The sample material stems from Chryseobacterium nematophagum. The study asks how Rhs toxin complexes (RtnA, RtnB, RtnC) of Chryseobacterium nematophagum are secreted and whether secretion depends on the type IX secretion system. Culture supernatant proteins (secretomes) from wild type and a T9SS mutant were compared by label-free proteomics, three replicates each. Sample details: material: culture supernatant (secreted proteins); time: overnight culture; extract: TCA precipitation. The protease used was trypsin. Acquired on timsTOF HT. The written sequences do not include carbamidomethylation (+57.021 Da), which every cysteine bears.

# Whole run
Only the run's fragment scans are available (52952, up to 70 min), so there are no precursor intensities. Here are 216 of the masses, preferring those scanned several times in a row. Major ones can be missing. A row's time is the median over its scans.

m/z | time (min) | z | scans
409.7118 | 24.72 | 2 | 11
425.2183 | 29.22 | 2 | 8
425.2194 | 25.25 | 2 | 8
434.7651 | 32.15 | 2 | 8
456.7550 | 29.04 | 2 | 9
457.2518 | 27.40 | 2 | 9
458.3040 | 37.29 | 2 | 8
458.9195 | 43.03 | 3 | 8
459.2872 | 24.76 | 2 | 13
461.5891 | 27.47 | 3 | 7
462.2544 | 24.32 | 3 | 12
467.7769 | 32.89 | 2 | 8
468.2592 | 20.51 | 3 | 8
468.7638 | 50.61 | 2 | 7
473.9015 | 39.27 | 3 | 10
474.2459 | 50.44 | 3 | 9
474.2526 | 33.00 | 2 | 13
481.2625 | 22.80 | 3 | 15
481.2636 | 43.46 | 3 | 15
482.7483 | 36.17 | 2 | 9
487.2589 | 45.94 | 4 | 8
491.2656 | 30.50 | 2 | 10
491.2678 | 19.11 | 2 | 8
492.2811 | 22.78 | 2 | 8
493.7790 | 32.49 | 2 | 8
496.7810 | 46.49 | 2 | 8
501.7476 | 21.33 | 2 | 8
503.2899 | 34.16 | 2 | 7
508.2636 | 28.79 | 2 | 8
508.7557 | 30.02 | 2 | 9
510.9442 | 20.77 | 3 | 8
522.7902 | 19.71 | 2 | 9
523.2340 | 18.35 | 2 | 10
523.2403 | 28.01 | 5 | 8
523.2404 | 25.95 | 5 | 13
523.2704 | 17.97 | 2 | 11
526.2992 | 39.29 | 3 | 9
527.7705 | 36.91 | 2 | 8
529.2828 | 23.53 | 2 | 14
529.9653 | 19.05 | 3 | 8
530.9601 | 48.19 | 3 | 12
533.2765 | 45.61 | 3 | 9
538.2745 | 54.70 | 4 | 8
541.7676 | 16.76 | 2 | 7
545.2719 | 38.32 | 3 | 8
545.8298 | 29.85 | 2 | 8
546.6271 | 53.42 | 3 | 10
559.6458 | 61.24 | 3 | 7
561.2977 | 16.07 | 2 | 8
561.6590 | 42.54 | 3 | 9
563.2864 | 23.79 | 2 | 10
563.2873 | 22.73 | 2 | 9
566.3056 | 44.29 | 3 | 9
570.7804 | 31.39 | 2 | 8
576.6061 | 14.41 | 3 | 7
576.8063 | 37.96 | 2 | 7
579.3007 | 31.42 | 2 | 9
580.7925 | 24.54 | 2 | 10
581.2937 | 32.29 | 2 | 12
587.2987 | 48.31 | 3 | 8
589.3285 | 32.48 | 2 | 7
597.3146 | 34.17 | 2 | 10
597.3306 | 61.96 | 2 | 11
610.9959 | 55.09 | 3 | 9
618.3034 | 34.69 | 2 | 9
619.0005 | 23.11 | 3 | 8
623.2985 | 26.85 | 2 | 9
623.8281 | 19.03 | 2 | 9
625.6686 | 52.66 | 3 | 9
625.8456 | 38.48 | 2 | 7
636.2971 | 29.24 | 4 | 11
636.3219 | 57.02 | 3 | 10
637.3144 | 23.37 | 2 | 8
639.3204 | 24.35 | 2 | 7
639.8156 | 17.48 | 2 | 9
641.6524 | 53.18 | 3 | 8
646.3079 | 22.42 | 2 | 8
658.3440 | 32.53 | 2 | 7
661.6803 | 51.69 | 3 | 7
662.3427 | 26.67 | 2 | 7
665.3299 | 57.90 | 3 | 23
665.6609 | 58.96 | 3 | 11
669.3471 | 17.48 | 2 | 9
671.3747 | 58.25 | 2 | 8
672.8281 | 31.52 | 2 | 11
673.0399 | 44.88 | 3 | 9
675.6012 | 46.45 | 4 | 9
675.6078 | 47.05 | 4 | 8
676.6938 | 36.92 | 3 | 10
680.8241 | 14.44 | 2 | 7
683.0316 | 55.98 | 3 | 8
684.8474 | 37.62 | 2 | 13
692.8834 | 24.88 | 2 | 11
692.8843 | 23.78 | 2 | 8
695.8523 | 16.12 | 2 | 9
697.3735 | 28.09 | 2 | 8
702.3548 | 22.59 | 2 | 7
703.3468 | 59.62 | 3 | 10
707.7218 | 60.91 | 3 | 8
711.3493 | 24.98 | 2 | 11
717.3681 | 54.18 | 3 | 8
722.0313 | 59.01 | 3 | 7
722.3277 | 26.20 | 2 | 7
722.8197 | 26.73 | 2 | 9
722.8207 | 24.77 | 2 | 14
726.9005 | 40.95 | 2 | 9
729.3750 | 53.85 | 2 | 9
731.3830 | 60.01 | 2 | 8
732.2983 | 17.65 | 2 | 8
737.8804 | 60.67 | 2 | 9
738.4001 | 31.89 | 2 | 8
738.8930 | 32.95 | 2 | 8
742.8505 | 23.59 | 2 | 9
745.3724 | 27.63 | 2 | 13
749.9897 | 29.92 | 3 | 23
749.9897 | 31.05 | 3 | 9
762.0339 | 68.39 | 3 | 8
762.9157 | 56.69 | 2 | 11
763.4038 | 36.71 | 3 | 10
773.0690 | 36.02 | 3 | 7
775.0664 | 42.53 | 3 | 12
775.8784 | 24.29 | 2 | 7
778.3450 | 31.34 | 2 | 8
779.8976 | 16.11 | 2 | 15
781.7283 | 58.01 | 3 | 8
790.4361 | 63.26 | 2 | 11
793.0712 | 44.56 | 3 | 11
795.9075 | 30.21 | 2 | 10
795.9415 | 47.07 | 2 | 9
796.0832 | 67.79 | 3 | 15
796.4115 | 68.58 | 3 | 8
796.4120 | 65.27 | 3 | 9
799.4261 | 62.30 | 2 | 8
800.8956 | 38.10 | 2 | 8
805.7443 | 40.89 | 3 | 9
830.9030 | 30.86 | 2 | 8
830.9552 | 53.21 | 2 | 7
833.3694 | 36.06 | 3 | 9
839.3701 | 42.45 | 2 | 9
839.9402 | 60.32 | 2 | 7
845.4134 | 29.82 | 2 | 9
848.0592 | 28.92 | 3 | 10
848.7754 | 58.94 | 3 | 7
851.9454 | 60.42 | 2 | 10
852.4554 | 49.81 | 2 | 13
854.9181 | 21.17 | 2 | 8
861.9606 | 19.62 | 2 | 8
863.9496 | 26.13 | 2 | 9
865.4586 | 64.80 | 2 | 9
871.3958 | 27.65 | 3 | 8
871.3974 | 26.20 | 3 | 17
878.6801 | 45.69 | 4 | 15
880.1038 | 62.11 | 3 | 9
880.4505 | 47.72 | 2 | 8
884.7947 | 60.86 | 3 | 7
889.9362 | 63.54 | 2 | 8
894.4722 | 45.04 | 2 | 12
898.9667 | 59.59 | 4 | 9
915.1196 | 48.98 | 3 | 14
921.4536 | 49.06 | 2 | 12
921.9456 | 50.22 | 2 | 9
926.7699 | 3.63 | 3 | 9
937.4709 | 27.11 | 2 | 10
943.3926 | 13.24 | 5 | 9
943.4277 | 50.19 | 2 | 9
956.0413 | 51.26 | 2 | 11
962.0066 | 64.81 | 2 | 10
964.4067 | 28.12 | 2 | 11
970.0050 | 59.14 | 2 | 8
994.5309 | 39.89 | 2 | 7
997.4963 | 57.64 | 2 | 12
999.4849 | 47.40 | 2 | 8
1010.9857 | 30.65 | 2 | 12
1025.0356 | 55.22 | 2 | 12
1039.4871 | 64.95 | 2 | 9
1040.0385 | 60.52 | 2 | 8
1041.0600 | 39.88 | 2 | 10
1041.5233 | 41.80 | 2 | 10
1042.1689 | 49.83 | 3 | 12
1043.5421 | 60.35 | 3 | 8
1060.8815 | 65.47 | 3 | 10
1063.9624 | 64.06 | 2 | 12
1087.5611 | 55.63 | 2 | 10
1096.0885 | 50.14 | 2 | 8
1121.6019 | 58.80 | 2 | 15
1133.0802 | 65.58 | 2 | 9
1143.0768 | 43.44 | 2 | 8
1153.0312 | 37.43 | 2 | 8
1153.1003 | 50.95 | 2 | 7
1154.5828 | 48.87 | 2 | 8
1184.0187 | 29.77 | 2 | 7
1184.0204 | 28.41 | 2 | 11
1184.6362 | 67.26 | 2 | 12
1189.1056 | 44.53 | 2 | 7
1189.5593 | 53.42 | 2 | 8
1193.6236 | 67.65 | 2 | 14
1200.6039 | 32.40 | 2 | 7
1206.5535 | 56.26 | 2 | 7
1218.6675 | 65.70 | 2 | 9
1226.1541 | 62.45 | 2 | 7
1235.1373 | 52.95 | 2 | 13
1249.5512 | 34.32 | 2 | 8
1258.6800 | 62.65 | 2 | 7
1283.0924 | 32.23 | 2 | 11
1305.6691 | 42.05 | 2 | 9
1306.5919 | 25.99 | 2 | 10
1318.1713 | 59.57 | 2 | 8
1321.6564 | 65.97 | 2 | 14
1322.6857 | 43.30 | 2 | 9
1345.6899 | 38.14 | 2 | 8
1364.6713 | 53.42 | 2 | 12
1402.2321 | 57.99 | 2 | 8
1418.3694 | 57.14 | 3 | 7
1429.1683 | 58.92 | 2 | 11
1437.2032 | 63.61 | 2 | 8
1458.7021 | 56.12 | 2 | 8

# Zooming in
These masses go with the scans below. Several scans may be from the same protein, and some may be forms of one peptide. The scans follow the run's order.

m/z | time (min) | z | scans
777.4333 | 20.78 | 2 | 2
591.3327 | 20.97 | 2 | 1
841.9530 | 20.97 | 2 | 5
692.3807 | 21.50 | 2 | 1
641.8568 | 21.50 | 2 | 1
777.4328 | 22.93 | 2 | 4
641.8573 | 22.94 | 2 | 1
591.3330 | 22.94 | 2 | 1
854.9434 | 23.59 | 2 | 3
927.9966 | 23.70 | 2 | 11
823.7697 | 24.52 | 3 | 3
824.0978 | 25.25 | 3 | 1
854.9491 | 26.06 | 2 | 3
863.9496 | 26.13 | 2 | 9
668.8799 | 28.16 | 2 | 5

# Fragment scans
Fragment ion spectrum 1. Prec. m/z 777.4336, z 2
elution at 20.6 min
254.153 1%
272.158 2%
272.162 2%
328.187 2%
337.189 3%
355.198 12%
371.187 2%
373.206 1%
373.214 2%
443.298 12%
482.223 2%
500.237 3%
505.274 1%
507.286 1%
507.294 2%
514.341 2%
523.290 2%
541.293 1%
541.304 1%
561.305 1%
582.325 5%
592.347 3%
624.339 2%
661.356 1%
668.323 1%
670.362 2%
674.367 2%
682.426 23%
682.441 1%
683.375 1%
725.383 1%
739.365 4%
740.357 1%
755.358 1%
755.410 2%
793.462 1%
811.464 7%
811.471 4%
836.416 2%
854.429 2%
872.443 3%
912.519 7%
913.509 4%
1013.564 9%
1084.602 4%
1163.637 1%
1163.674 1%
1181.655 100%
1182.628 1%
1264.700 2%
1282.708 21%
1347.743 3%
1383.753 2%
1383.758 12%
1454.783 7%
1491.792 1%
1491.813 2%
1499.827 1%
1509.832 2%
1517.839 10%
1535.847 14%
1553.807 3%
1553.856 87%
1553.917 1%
Match: VATTPATTEPAAPAKK
P(correct): 0.99
Identified fragments: 254.153 is b3-H2O, 272.162 is b3, 337.189 is internal-PAAP, 355.198 is b4-H2O, 373.206 is b4, 443.298 is y4, 500.237 is internal-PATTE, 507.286 is y10²⁺, 514.341 is y5, 523.290 is b6-H2O, 541.293 is b6, 582.325 is y12-H2O²⁺, 624.339 is b7-H2O, 682.426 is y7, 683.375 is y14-H2O²⁺, 725.383 is b8-H2O, 793.462 is y8-H2O, 811.471 is y8, 854.429 is b9-H2O, 872.443 is b9, 912.519 is y9, 1013.564 is y10, 1084.602 is y11, 1163.637 is y12-H2O, 1181.655 is y12, 1264.700 is y13-H2O, 1282.708 is y13, 1383.753 is y14, 1454.783 is y15, 1553.856 is precursor

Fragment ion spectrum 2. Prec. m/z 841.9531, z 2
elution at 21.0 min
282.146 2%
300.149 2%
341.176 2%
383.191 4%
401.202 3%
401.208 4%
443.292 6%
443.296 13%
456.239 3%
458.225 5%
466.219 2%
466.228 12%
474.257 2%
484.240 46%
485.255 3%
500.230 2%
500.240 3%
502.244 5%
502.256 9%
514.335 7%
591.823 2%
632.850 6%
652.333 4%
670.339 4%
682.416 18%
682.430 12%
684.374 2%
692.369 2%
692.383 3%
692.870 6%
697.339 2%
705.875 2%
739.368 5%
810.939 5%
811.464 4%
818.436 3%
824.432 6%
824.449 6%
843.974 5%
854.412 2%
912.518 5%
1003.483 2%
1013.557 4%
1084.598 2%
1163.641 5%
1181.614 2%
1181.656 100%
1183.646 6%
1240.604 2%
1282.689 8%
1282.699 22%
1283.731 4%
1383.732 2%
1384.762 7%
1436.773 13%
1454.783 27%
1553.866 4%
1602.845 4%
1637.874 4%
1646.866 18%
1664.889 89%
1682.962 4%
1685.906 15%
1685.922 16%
Compared with scan 1, this peptide measures about 129.04 Da heavier. The peaks in common include that scan's y8, y9, y10, y11, y12, y13, y14 and y15. Moved by the same mass: that scan's b3 to 401.202 (b4 here), b4 to 502.256 (b5 here), b6 to 670.339 (b7 here).
Match: EVATTPATTEPAAPAKK
P(correct): 0.99
Identified fragments: 282.146 is b3-H2O, 383.191 is b4-H2O, 401.202 is b4, 443.296 is y4, 474.257 is a5, 484.240 is b5-H2O, 500.230 is internal-PATTE, 502.256 is b5, 514.335 is y5, 632.850 is y13-H2O²⁺, 652.333 is b7-H2O, 670.339 is b7, 682.430 is y7, 692.383 is y14²⁺, 811.464 is y8, 854.412 is b9-H2O, 912.518 is y9, 1013.557 is y10, 1084.598 is y11, 1163.641 is y12-H2O, 1181.656 is y12, 1240.604 is b13, 1282.699 is y13, 1383.732 is y14, 1436.773 is y15-H2O, 1454.783 is y15, 1553.866 is y16

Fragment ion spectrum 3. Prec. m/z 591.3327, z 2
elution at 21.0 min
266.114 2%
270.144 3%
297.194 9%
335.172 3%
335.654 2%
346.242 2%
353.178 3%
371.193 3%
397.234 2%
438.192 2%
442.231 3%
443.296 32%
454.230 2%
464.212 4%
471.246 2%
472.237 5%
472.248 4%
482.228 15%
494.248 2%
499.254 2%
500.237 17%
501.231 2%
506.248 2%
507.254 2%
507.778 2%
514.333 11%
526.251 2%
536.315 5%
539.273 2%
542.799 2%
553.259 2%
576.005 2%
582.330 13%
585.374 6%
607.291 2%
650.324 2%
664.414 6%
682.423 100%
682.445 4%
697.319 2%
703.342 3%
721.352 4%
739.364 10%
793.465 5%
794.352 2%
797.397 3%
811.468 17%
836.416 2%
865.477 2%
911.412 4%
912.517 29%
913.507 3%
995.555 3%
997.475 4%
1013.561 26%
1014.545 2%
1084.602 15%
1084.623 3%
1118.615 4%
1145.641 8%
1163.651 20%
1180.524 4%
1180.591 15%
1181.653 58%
Compared with scan 1, this peptide measures about 372.20 Da lighter. The peaks in common include scan 1's y4, y5, y7, y8, y9, y10 and y11. Shifted by that mass: scan 1's b9 to 500.237 (b5 here).
Match: PATTEPAAPAKK
P(correct): 0.99
Identified fragments: 270.144 is b3, 297.194 is internal-PAK, 346.242 is y3, 353.178 is b4-H2O, 371.193 is b4, 397.234 is y8-H2O²⁺, 443.296 is y4, 472.237 is a5, 482.228 is b5-H2O, 500.237 is b5, 514.333 is y5, 542.799 is y11²⁺, 582.330 is precursor-H2O²⁺, 585.374 is y6, 650.324 is b7-H2O, 682.423 is y7, 721.352 is b8-H2O, 739.364 is b8, 793.465 is y8-H2O, 811.468 is y8, 836.416 is b9, 912.517 is y9, 995.555 is y10-H2O, 1013.561 is y10, 1084.602 is y11, 1181.653 is precursor

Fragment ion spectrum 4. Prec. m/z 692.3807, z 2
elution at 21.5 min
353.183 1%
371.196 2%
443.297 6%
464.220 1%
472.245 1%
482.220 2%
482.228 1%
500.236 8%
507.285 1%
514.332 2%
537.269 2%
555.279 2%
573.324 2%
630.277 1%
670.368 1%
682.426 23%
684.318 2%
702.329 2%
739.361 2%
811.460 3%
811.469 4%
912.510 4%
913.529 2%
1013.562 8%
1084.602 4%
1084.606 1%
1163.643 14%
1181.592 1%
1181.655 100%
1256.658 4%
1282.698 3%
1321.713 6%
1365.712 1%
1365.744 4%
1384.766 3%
Compared with scan 1, the neutral mass is about 170.11 Da lighter. Shared peaks include scan 1's y7, y8, y9, y10, y10²⁺, y11, y12 and y13. Moved by the same mass: scan 1's b6 to 371.196 (b4 here), b9 to 702.329 (b7 here).
Match: TTPATTEPAAPAKK
P(correct): 0.99
Identified fragments: 353.183 is b4-H2O, 371.196 is b4, 443.297 is y4, 472.245 is b5, 500.236 is internal-PATTE, 507.285 is y10²⁺, 514.332 is y5, 555.279 is b6-H2O, 682.426 is y7, 684.318 is b7-H2O, 702.329 is b7, 811.469 is y8, 912.510 is y9, 1013.562 is y10, 1084.602 is y11, 1163.643 is y12-H2O, 1181.655 is y12, 1282.698 is y13

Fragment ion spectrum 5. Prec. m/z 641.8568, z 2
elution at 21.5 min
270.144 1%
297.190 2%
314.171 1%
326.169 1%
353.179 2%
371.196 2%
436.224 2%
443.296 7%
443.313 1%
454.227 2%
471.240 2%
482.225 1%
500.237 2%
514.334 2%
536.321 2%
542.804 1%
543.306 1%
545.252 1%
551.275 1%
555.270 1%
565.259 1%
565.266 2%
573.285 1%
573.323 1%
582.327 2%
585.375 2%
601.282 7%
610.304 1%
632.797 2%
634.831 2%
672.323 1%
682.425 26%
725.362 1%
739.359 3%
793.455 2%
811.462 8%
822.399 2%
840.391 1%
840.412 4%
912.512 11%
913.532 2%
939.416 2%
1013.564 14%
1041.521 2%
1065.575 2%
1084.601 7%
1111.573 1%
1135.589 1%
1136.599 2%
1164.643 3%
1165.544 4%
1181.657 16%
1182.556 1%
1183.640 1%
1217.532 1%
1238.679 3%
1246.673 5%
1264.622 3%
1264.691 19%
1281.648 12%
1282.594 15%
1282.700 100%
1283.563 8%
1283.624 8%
Relative to scan 4, the neutral mass is about 101.05 Da lighter. Recurring here: scan 4's y4, y5, y7, y8, y9, y10, y11 and y12. Shifted by that mass: that scan's b4 to 270.144 (b3 here), b5 to 371.196 (b4 here), b7 to 601.282 (b6 here).
Match: TPATTEPAAPAKK
P(correct): 0.99
Identified fragments: 270.144 is b3, 297.190 is internal-PAK, 353.179 is b4-H2O, 371.196 is b4, 443.296 is y4, 454.227 is b5-H2O, 500.237 is internal-PATTE, 514.334 is y5, 536.321 is internal-PAAPAK, 542.804 is y11²⁺, 543.306 is y11²⁺ M+1, 573.285 is a6, 582.327 is y12-H2O²⁺, 585.375 is y6, 601.282 is b6, 682.425 is y7, 793.455 is y8-H2O, 811.462 is y8, 822.399 is b9-H2O, 840.412 is b9, 912.512 is y9, 1013.564 is y10, 1084.601 is y11, 1136.599 is b12, 1164.643 is y12-NH3, 1181.657 is y12, 1282.700 is precursor

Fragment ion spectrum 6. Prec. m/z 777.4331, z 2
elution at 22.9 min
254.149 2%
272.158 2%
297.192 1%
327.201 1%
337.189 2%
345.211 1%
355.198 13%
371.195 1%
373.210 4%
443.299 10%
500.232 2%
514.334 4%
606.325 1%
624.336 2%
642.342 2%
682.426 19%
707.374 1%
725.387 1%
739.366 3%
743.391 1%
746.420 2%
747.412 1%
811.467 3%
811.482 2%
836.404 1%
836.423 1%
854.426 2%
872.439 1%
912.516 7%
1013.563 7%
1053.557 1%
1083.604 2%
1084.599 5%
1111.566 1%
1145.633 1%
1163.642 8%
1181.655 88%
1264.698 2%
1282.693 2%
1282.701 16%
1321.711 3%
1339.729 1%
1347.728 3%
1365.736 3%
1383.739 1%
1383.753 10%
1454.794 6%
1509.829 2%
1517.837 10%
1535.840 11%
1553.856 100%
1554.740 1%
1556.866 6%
Same precursor as scan 1, but 2 min later. Shared peaks include that scan's y8, y9, y10, y11, y12, y13, y14 and y15.
Match: VATTPATTEPAAPAKK
P(correct): 0.99
Identified fragments: 254.149 is b3-H2O, 272.158 is b3, 297.192 is internal-PAK, 337.189 is internal-PAAP, 345.211 is a4, 355.198 is b4-H2O, 371.195 is internal-ATTP, 373.210 is b4, 443.299 is y4, 500.232 is internal-PATTE, 514.334 is y5, 624.336 is b7-H2O, 642.342 is b7, 682.426 is y7, 725.387 is b8-H2O, 743.391 is b8, 811.467 is y8, 854.426 is b9-H2O, 872.439 is b9, 912.516 is y9, 1013.563 is y10, 1084.599 is y11, 1111.566 is b12, 1163.642 is y12-H2O, 1181.655 is y12, 1264.698 is y13-H2O, 1282.701 is y13, 1365.736 is y14-H2O, 1383.753 is y14, 1454.794 is y15, 1553.856 is precursor

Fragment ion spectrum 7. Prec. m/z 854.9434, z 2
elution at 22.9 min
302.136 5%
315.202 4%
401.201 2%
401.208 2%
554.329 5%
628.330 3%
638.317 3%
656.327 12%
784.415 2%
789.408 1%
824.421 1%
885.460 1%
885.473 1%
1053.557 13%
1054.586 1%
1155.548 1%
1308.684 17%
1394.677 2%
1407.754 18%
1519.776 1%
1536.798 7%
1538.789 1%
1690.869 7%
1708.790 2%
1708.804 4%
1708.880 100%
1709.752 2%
Match: TAEVAT[Dehydrated]TPATTEPAAPAK
P(correct): 0.20
Other candidates: TAEVATT[Dehydrated]PATTEPAAPAK (prob. 0.20)
Identified fragments (first sequence): 302.136 is b3, 315.202 is y3, 401.201 is b4, 554.329 is y6, 628.330 is a7, 638.317 is b7-H2O, 656.327 is b7, 784.415 is y8, 824.421 is b9, 885.473 is y9, 1053.557 is y11, 1155.548 is b12, 1308.684 is y14, 1394.677 is b15, 1407.754 is y15, 1519.776 is y16-NH3, 1536.798 is y16, 1708.880 is precursor

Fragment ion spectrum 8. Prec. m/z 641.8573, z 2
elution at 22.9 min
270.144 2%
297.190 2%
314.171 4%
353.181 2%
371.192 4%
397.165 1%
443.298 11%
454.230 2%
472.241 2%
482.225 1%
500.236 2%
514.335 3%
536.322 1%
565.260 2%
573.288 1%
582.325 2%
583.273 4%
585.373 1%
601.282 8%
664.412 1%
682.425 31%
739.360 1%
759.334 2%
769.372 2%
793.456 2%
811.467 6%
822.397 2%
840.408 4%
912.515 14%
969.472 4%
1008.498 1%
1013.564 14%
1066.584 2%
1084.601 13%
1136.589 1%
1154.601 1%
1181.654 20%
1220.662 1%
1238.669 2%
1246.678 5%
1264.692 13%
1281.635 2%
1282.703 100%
Same precursor as scan 5. The peaks in common include scan 5's y5, y6, y7, y8, y9, y10, y11 and y12.
Match: TPATTEPAAPAKK
P(correct): 0.99
Identified fragments: 270.144 is b3, 297.190 is internal-PAK, 353.181 is b4-H2O, 371.192 is b4, 443.298 is y4, 454.230 is b5-H2O, 472.241 is b5, 500.236 is internal-PATTE, 514.335 is y5, 536.322 is internal-PAAPAK, 573.288 is a6, 582.325 is y12-H2O²⁺, 583.273 is b6-H2O, 585.373 is y6, 601.282 is b6, 682.425 is y7, 769.372 is b8, 793.456 is y8-H2O, 811.467 is y8, 822.397 is b9-H2O, 840.408 is b9, 912.515 is y9, 1008.498 is b11, 1013.564 is y10, 1066.584 is y11-H2O, 1084.601 is y11, 1136.589 is b12, 1181.654 is y12, 1282.703 is precursor

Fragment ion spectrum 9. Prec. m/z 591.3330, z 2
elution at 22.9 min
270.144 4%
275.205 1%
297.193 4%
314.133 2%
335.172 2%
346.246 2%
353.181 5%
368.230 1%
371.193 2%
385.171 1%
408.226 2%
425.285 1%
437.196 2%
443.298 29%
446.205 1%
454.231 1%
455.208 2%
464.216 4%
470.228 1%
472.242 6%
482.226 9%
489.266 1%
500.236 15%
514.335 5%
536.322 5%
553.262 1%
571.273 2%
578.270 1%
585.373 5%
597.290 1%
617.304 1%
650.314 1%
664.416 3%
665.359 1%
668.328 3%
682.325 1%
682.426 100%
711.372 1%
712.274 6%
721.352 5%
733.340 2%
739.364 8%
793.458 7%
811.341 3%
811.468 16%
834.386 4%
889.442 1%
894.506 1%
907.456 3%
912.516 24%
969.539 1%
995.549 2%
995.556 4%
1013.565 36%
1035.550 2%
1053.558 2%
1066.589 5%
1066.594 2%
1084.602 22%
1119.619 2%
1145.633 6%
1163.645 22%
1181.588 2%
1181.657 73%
The same precursor as scan 3, but 2 min later. The peaks in common include that scan's y4, y5, y6, y7, y8, y9, y10 and y11.
Match: PATTEPAAPAKK
P(correct): 0.99
Identified fragments: 270.144 is b3, 275.205 is y2, 297.193 is internal-PAK, 346.246 is y3, 353.181 is b4-H2O, 368.230 is internal-APAK, 371.193 is b4, 408.226 is internal-PAAPA, 425.285 is y4-H2O, 443.298 is y4, 472.242 is a5, 482.226 is b5-H2O, 500.236 is b5, 514.335 is y5, 536.322 is internal-PAAPAK, 585.373 is y6, 597.290 is b6, 650.314 is b7-H2O, 668.328 is b7, 682.426 is y7, 711.372 is a8, 721.352 is b8-H2O, 739.364 is b8, 793.458 is y8-H2O, 811.468 is y8, 889.442 is b10-H2O, 894.506 is y9-H2O, 907.456 is b10, 912.516 is y9, 995.549 is y10-H2O, 1013.565 is y10, 1035.550 is b11, 1066.589 is y11-H2O, 1084.602 is y11, 1181.657 is precursor

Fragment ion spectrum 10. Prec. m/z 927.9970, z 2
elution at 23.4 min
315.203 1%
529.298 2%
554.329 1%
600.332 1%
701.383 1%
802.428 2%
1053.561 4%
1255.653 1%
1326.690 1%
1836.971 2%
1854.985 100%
Match: KTAEVATTPATTEPAAPAK
P(correct): 0.90
Identified fragments: 315.203 is y3, 529.298 is b5, 554.329 is y6, 600.332 is b6, 701.383 is b7, 802.428 is b8, 1053.561 is y11, 1255.653 is y13, 1326.690 is y14, 1854.985 is precursor

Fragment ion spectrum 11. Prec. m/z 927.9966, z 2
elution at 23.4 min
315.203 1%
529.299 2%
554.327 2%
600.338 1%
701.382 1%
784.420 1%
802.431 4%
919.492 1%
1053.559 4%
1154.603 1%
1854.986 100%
The same precursor as scan 10 and at about the same time. Recurring here: scan 10's b5, b6, b7, b8, y3, y6 and y11.
Match: KTAEVATTPATTEPAAPAK
P(correct): 0.90
Identified fragments: 315.203 is y3, 529.299 is b5, 554.327 is y6, 600.338 is b6, 701.382 is b7, 784.420 is y8, 802.431 is b8, 1053.559 is y11, 1154.603 is y12, 1854.986 is precursor

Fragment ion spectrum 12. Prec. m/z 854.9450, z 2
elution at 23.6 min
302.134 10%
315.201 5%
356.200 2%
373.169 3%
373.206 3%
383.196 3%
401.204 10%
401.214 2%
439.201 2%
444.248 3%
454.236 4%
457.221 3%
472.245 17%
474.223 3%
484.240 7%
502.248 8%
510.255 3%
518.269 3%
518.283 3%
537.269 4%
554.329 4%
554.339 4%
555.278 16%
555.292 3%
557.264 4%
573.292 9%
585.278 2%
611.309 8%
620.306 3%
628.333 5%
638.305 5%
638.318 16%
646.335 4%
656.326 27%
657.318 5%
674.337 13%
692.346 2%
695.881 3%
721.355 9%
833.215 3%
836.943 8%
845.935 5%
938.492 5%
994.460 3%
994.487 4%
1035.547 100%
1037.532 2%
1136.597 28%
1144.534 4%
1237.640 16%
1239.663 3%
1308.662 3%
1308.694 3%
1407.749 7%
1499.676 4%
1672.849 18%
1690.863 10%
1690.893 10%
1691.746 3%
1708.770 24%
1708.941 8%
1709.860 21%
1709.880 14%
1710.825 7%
Match: TAEVATTPATT[Dehydrated]EPAAPAK
P(correct): 0.15
Other candidates: TAEVATTPAT[Dehydrated]TEPAAPAK (prob. 0.15); TAEVATTPATTE[Dehydrated]PAAPAK (prob. 0.10)
Identified fragments (first sequence): 302.134 is b3, 315.201 is y3, 373.206 is a4, 383.196 is b4-H2O, 401.204 is b4, 444.248 is a5, 454.236 is b5-H2O, 472.245 is b5, 518.283 is y11²⁺, 554.329 is y6, 555.278 is b6-H2O, 573.292 is b6, 646.335 is y14-NH3²⁺, 656.326 is b7-H2O, 674.337 is b7, 845.935 is precursor-H2O²⁺, 938.492 is y10, 1035.547 is y11, 1136.597 is y12, 1237.640 is y13, 1308.694 is y14, 1407.749 is y15

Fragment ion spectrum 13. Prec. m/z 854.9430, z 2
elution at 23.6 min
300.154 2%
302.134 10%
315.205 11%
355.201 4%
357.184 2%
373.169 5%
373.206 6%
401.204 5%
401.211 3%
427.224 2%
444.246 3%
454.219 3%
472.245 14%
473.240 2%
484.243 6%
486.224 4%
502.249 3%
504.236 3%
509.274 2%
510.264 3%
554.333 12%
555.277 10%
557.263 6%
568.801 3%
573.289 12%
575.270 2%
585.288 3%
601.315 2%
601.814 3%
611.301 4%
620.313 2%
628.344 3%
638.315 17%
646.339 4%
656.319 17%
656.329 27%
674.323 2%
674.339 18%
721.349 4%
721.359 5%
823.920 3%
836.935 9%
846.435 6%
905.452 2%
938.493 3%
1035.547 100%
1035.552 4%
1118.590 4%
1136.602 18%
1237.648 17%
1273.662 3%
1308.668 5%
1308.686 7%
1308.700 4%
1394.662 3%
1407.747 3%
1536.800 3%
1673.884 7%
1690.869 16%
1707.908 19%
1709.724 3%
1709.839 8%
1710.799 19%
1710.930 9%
Match: TAEVATTPATT[Dehydrated]EPAAPAK
P(correct): 0.35
Other candidates: TAEVATTPAT[Dehydrated]TEPAAPAK (prob. 0.35); TAEVATTPATTE[Dehydrated]PAAPAK (prob. 0.15)
Identified fragments (first sequence): 300.154 is internal-AEV, 302.134 is b3, 315.205 is y3, 373.206 is a4, 401.204 is b4, 444.246 is a5, 472.245 is b5, 509.274 is y11-H2O²⁺, 554.333 is y6, 555.277 is b6-H2O, 568.801 is y12²⁺, 573.289 is b6, 646.339 is y14-NH3²⁺, 656.329 is b7-H2O, 674.339 is b7, 846.435 is precursor-NH3²⁺, 938.493 is y10, 1035.547 is y11, 1118.590 is y12-H2O, 1136.602 is y12, 1237.648 is y13, 1308.686 is y14, 1394.662 is b15, 1407.747 is y15, 1536.800 is y16

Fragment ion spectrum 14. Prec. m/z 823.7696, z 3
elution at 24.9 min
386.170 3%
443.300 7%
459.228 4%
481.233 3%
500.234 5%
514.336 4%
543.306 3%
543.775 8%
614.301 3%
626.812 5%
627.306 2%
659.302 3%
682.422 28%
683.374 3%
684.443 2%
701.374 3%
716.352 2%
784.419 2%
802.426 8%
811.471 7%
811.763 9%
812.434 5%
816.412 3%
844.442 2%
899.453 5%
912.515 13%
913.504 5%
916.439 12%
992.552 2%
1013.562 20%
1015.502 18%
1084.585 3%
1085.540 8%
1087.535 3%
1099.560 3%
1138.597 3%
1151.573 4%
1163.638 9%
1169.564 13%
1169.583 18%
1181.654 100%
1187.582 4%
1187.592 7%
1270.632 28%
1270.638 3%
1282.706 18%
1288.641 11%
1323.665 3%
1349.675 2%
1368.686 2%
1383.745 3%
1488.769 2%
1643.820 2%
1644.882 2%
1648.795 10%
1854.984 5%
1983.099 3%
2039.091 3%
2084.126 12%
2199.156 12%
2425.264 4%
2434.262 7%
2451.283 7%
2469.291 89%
Relative to scan 2, this peptide measures about 786.40 Da heavier. The peaks in common include scan 2's y7, y8, y9, y10, y11, y12, y13 and y14. Moved by the same mass: that scan's b4 to 1187.592 (b12 here), b5 to 1288.641 (b13 here).
Match: GNVDTKTAEVATTPATTEPAAPAKK
P(correct): 0.99
Identified fragments: 386.170 is b4, 443.300 is y4, 500.234 is internal-PATTE, 514.336 is y5, 543.775 is b11²⁺, 682.422 is y7, 683.374 is y14-H2O²⁺, 716.352 is b7, 811.471 is y8, 912.515 is y9, 916.439 is b9, 1013.562 is y10, 1015.502 is b10, 1084.585 is y11, 1163.638 is y12-H2O, 1169.583 is b12-H2O, 1181.654 is y12, 1187.592 is b12, 1270.632 is b13-H2O, 1282.706 is y13, 1288.641 is b13, 1368.686 is b14-NH3, 1383.745 is y14, 1854.984 is y19, 1983.099 is y20, 2084.126 is y21, 2199.156 is y22, 2469.291 is precursor

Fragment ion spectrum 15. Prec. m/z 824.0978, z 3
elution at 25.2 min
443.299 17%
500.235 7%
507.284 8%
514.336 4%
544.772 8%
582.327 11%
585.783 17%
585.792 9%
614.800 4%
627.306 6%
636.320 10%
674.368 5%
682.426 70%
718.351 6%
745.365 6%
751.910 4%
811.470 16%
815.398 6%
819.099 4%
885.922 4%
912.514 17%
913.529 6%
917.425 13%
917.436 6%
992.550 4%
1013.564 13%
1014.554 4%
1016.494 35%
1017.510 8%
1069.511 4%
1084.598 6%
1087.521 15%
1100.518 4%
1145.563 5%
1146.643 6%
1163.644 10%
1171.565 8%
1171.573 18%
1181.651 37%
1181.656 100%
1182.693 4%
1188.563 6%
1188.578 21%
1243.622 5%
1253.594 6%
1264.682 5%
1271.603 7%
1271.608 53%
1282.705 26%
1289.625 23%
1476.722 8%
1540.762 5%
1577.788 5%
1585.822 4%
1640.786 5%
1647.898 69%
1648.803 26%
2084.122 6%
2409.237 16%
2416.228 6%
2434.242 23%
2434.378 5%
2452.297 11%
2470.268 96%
Compared with scan 14, this peptide measures about 0.98 Da heavier. The peaks in common include scan 14's y7, y8, y9, y10, y11, y12, y13 and y21. Shifted by that mass: scan 14's b9 to 917.425, b10 to 1016.494, b12 to 1188.578, b13 to 1289.625.
Match: GN[Deamidated]VDTKTAEVATTPATTEPAAPAKK
P(correct): 0.85
Identified fragments: 443.299 is y4, 500.235 is b10-NH3²⁺, 507.284 is y10²⁺, 514.336 is y5, 582.327 is y12-H2O²⁺, 585.783 is b12-H2O²⁺, 682.426 is y7, 811.470 is y8, 885.922 is b18-H2O²⁺, 912.514 is y9, 917.425 is b9, 1013.564 is y10, 1016.494 is b10, 1069.511 is b11-H2O, 1084.598 is y11, 1087.521 is b11, 1163.644 is y12-H2O, 1181.651 is y12, 1188.578 is b12, 1264.682 is y13-H2O, 1271.608 is b13-H2O, 1282.705 is y13, 1289.625 is b13, 1540.762 is b16-H2O, 2084.122 is y21, 2470.268 is precursor

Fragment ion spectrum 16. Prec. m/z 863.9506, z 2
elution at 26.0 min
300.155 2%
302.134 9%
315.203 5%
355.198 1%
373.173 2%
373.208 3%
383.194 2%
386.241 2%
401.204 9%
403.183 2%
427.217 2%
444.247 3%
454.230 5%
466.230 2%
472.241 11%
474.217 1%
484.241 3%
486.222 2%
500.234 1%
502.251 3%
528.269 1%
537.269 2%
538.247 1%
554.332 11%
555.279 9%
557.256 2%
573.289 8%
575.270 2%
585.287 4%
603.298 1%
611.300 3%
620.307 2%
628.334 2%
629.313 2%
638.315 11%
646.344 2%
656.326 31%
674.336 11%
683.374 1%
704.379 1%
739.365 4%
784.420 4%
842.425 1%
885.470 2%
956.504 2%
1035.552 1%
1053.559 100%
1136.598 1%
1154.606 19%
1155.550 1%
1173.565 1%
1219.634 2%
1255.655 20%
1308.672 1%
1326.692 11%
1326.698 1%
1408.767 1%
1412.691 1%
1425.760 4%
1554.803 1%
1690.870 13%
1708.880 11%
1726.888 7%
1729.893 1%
Relative to scan 11, the neutral mass is about 128.09 Da lighter. Shared peaks include that scan's y3, y6, y8, y11 and y12. Moved by the same mass: scan 11's b5 to 401.204 (b4 here), b6 to 472.241 (b5 here), b7 to 573.289 (b6 here), b8 to 674.336 (b7 here).
Match: TAEVATTPATTEPAAPAK
P(correct): 0.99
Identified fragments: 300.155 is internal-AEV, 302.134 is b3, 315.203 is y3, 373.208 is a4, 383.194 is b4-H2O, 386.241 is y4, 401.204 is b4, 403.183 is internal-ATTE, 444.247 is a5, 454.230 is b5-H2O, 472.241 is b5, 500.234 is internal-PATTE, 554.332 is y6, 555.279 is b6-H2O, 573.289 is b6, 628.334 is y13²⁺, 646.344 is a7, 656.326 is b7-H2O, 674.336 is b7, 683.374 is y7, 704.379 is y15-H2O²⁺, 784.420 is y8, 842.425 is b9, 885.470 is y9, 956.504 is y10, 1035.552 is y11-H2O, 1053.559 is y11, 1136.598 is y12-H2O, 1154.606 is y12, 1155.550 is b12-H2O, 1173.565 is b12, 1255.655 is y13, 1308.672 is y14-H2O, 1326.692 is y14, 1412.691 is b15, 1425.760 is y15, 1554.803 is y16, 1726.888 is precursor

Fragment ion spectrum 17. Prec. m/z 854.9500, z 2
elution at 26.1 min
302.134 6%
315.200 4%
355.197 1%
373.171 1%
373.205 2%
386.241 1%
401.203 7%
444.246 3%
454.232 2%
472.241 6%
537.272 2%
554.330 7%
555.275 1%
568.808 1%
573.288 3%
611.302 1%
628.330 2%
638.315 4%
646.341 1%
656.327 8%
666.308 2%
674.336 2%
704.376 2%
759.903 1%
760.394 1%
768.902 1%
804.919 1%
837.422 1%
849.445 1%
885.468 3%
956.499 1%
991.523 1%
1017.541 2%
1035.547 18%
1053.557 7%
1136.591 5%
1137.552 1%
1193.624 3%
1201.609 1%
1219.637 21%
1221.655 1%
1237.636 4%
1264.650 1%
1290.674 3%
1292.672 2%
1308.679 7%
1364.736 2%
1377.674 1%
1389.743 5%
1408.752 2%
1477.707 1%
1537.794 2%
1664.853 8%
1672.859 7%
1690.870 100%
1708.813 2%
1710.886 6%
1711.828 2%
Relative to scan 16, the neutral mass is about 18.00 Da lighter. Recurring here: scan 16's b5, b6, y3, y4, y6, y9, y10 and y11. Shifted by that mass: that scan's b7 to 656.327, y12 to 1136.591, y13 to 1237.636, y14 to 1308.679.
Match: TAEVATT[Dehydrated]PATTEPAAPAK
P(correct): 0.50
Other candidates: TAEVATTPATT[Dehydrated]EPAAPAK (prob. 0.10); TAEVATTPAT[Dehydrated]TEPAAPAK (prob. 0.10); TAEVATTPATTE[Dehydrated]PAAPAK (prob. 0.05)
Identified fragments (first sequence): 302.134 is b3, 315.200 is y3, 355.197 is internal-VATT[Dehydrated], 373.205 is a4, 386.241 is y4, 401.203 is b4, 444.246 is a5, 454.232 is b5-H2O, 472.241 is b5, 554.330 is y6, 555.275 is b6-H2O, 568.808 is y12²⁺, 573.288 is b6, 628.330 is a7, 638.315 is b7-H2O, 646.341 is y14-NH3²⁺, 656.327 is b7, 704.376 is y15²⁺, 759.903 is y16-H2O²⁺, 760.394 is y16-NH3²⁺, 768.902 is y16²⁺, 885.468 is y9, 956.499 is y10, 1035.547 is y11-H2O, 1053.557 is y11, 1136.591 is y12, 1137.552 is b12-H2O, 1219.637 is y13-H2O, 1237.636 is y13, 1290.674 is y14-H2O, 1308.679 is y14, 1389.743 is y15-H2O

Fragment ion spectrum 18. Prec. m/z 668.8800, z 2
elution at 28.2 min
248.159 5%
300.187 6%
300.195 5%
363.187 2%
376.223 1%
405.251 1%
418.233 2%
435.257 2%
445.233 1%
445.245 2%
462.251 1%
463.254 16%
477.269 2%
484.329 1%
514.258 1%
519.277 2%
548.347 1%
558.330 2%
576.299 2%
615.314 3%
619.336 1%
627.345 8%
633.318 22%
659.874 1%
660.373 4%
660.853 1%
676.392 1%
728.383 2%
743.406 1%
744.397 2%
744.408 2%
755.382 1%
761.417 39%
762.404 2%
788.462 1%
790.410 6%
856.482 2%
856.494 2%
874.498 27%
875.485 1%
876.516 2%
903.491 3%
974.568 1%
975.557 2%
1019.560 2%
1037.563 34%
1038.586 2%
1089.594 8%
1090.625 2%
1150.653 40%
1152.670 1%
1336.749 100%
Match: SVIYIKGNVDTK
P(correct): 0.99
Identified fragments: 248.159 is y2, 300.195 is b3, 363.187 is y3, 376.223 is internal-VIY, 405.251 is internal-YIK, 435.257 is a4, 445.233 is y4-NH3, 445.245 is b4-H2O, 462.251 is y4, 463.254 is b4, 519.277 is y9²⁺, 558.330 is b5-H2O, 576.299 is y5, 615.314 is y6-H2O, 633.318 is y6, 659.874 is precursor-H2O²⁺, 660.373 is precursor-NH3²⁺, 743.406 is y7-H2O, 744.397 is y7-NH3, 761.417 is y7, 856.494 is y8-H2O, 874.498 is y8, 875.485 is b8, 974.568 is b9, 1019.560 is y9-H2O, 1037.563 is y9, 1089.594 is b10, 1150.653 is y10, 1336.749 is precursor

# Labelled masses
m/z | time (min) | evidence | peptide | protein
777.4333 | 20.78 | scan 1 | VATTPATTEPAAPAKK | DUF1573 domain-containing protein (A0A3M7LBB2)
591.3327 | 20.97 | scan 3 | PATTEPAAPAKK | DUF1573 domain-containing protein (A0A3M7LBB2)
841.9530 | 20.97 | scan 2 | EVATTPATTEPAAPAKK | DUF1573 domain-containing protein (A0A3M7LBB2)
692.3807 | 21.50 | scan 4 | TTPATTEPAAPAKK | DUF1573 domain-containing protein (A0A3M7LBB2)
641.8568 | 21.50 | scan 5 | TPATTEPAAPAKK | DUF1573 domain-containing protein (A0A3M7LBB2)
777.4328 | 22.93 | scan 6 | VATTPATTEPAAPAKK | DUF1573 domain-containing protein (A0A3M7LBB2)
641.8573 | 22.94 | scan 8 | TPATTEPAAPAKK | DUF1573 domain-containing protein (A0A3M7LBB2)
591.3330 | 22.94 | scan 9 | PATTEPAAPAKK | DUF1573 domain-containing protein (A0A3M7LBB2)
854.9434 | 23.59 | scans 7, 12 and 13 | TAEVATTPATT[Dehydrated]EPAAPAK (site uncertain) | DUF1573 domain-containing protein (A0A3M7LBB2)
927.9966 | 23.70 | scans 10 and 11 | KTAEVATTPATTEPAAPAK | DUF1573 domain-containing protein (A0A3M7LBB2)
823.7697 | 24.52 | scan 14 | GNVDTKTAEVATTPATTEPAAPAKK | DUF1573 domain-containing protein (A0A3M7LBB2)
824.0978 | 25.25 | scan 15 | GN[Deamidated]VDTKTAEVATTPATTEPAAPAKK | DUF1573 domain-containing protein (A0A3M7LBB2)
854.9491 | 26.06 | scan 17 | TAEVATT[Dehydrated]PATTEPAAPAK (uncertain) | DUF1573 domain-containing protein (A0A3M7LBB2), if the peptide is right
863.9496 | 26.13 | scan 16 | TAEVATTPATTEPAAPAK | DUF1573 domain-containing protein (A0A3M7LBB2)
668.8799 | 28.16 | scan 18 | SVIYIKGNVDTK | DUF1573 domain-containing protein (A0A3M7LBB2)

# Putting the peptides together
- Scans 1, 2, 3, 4, 5, 6, 8, 9, 10, 11, 13, 14, 15, 16 and 18: 9 peptides of DUF1573 domain-containing protein (D1632_06425, A0A3M7LBB2). These scans cover residues 111-141 of its 149 residues. Scans 7, 12 and 17 may belong here too.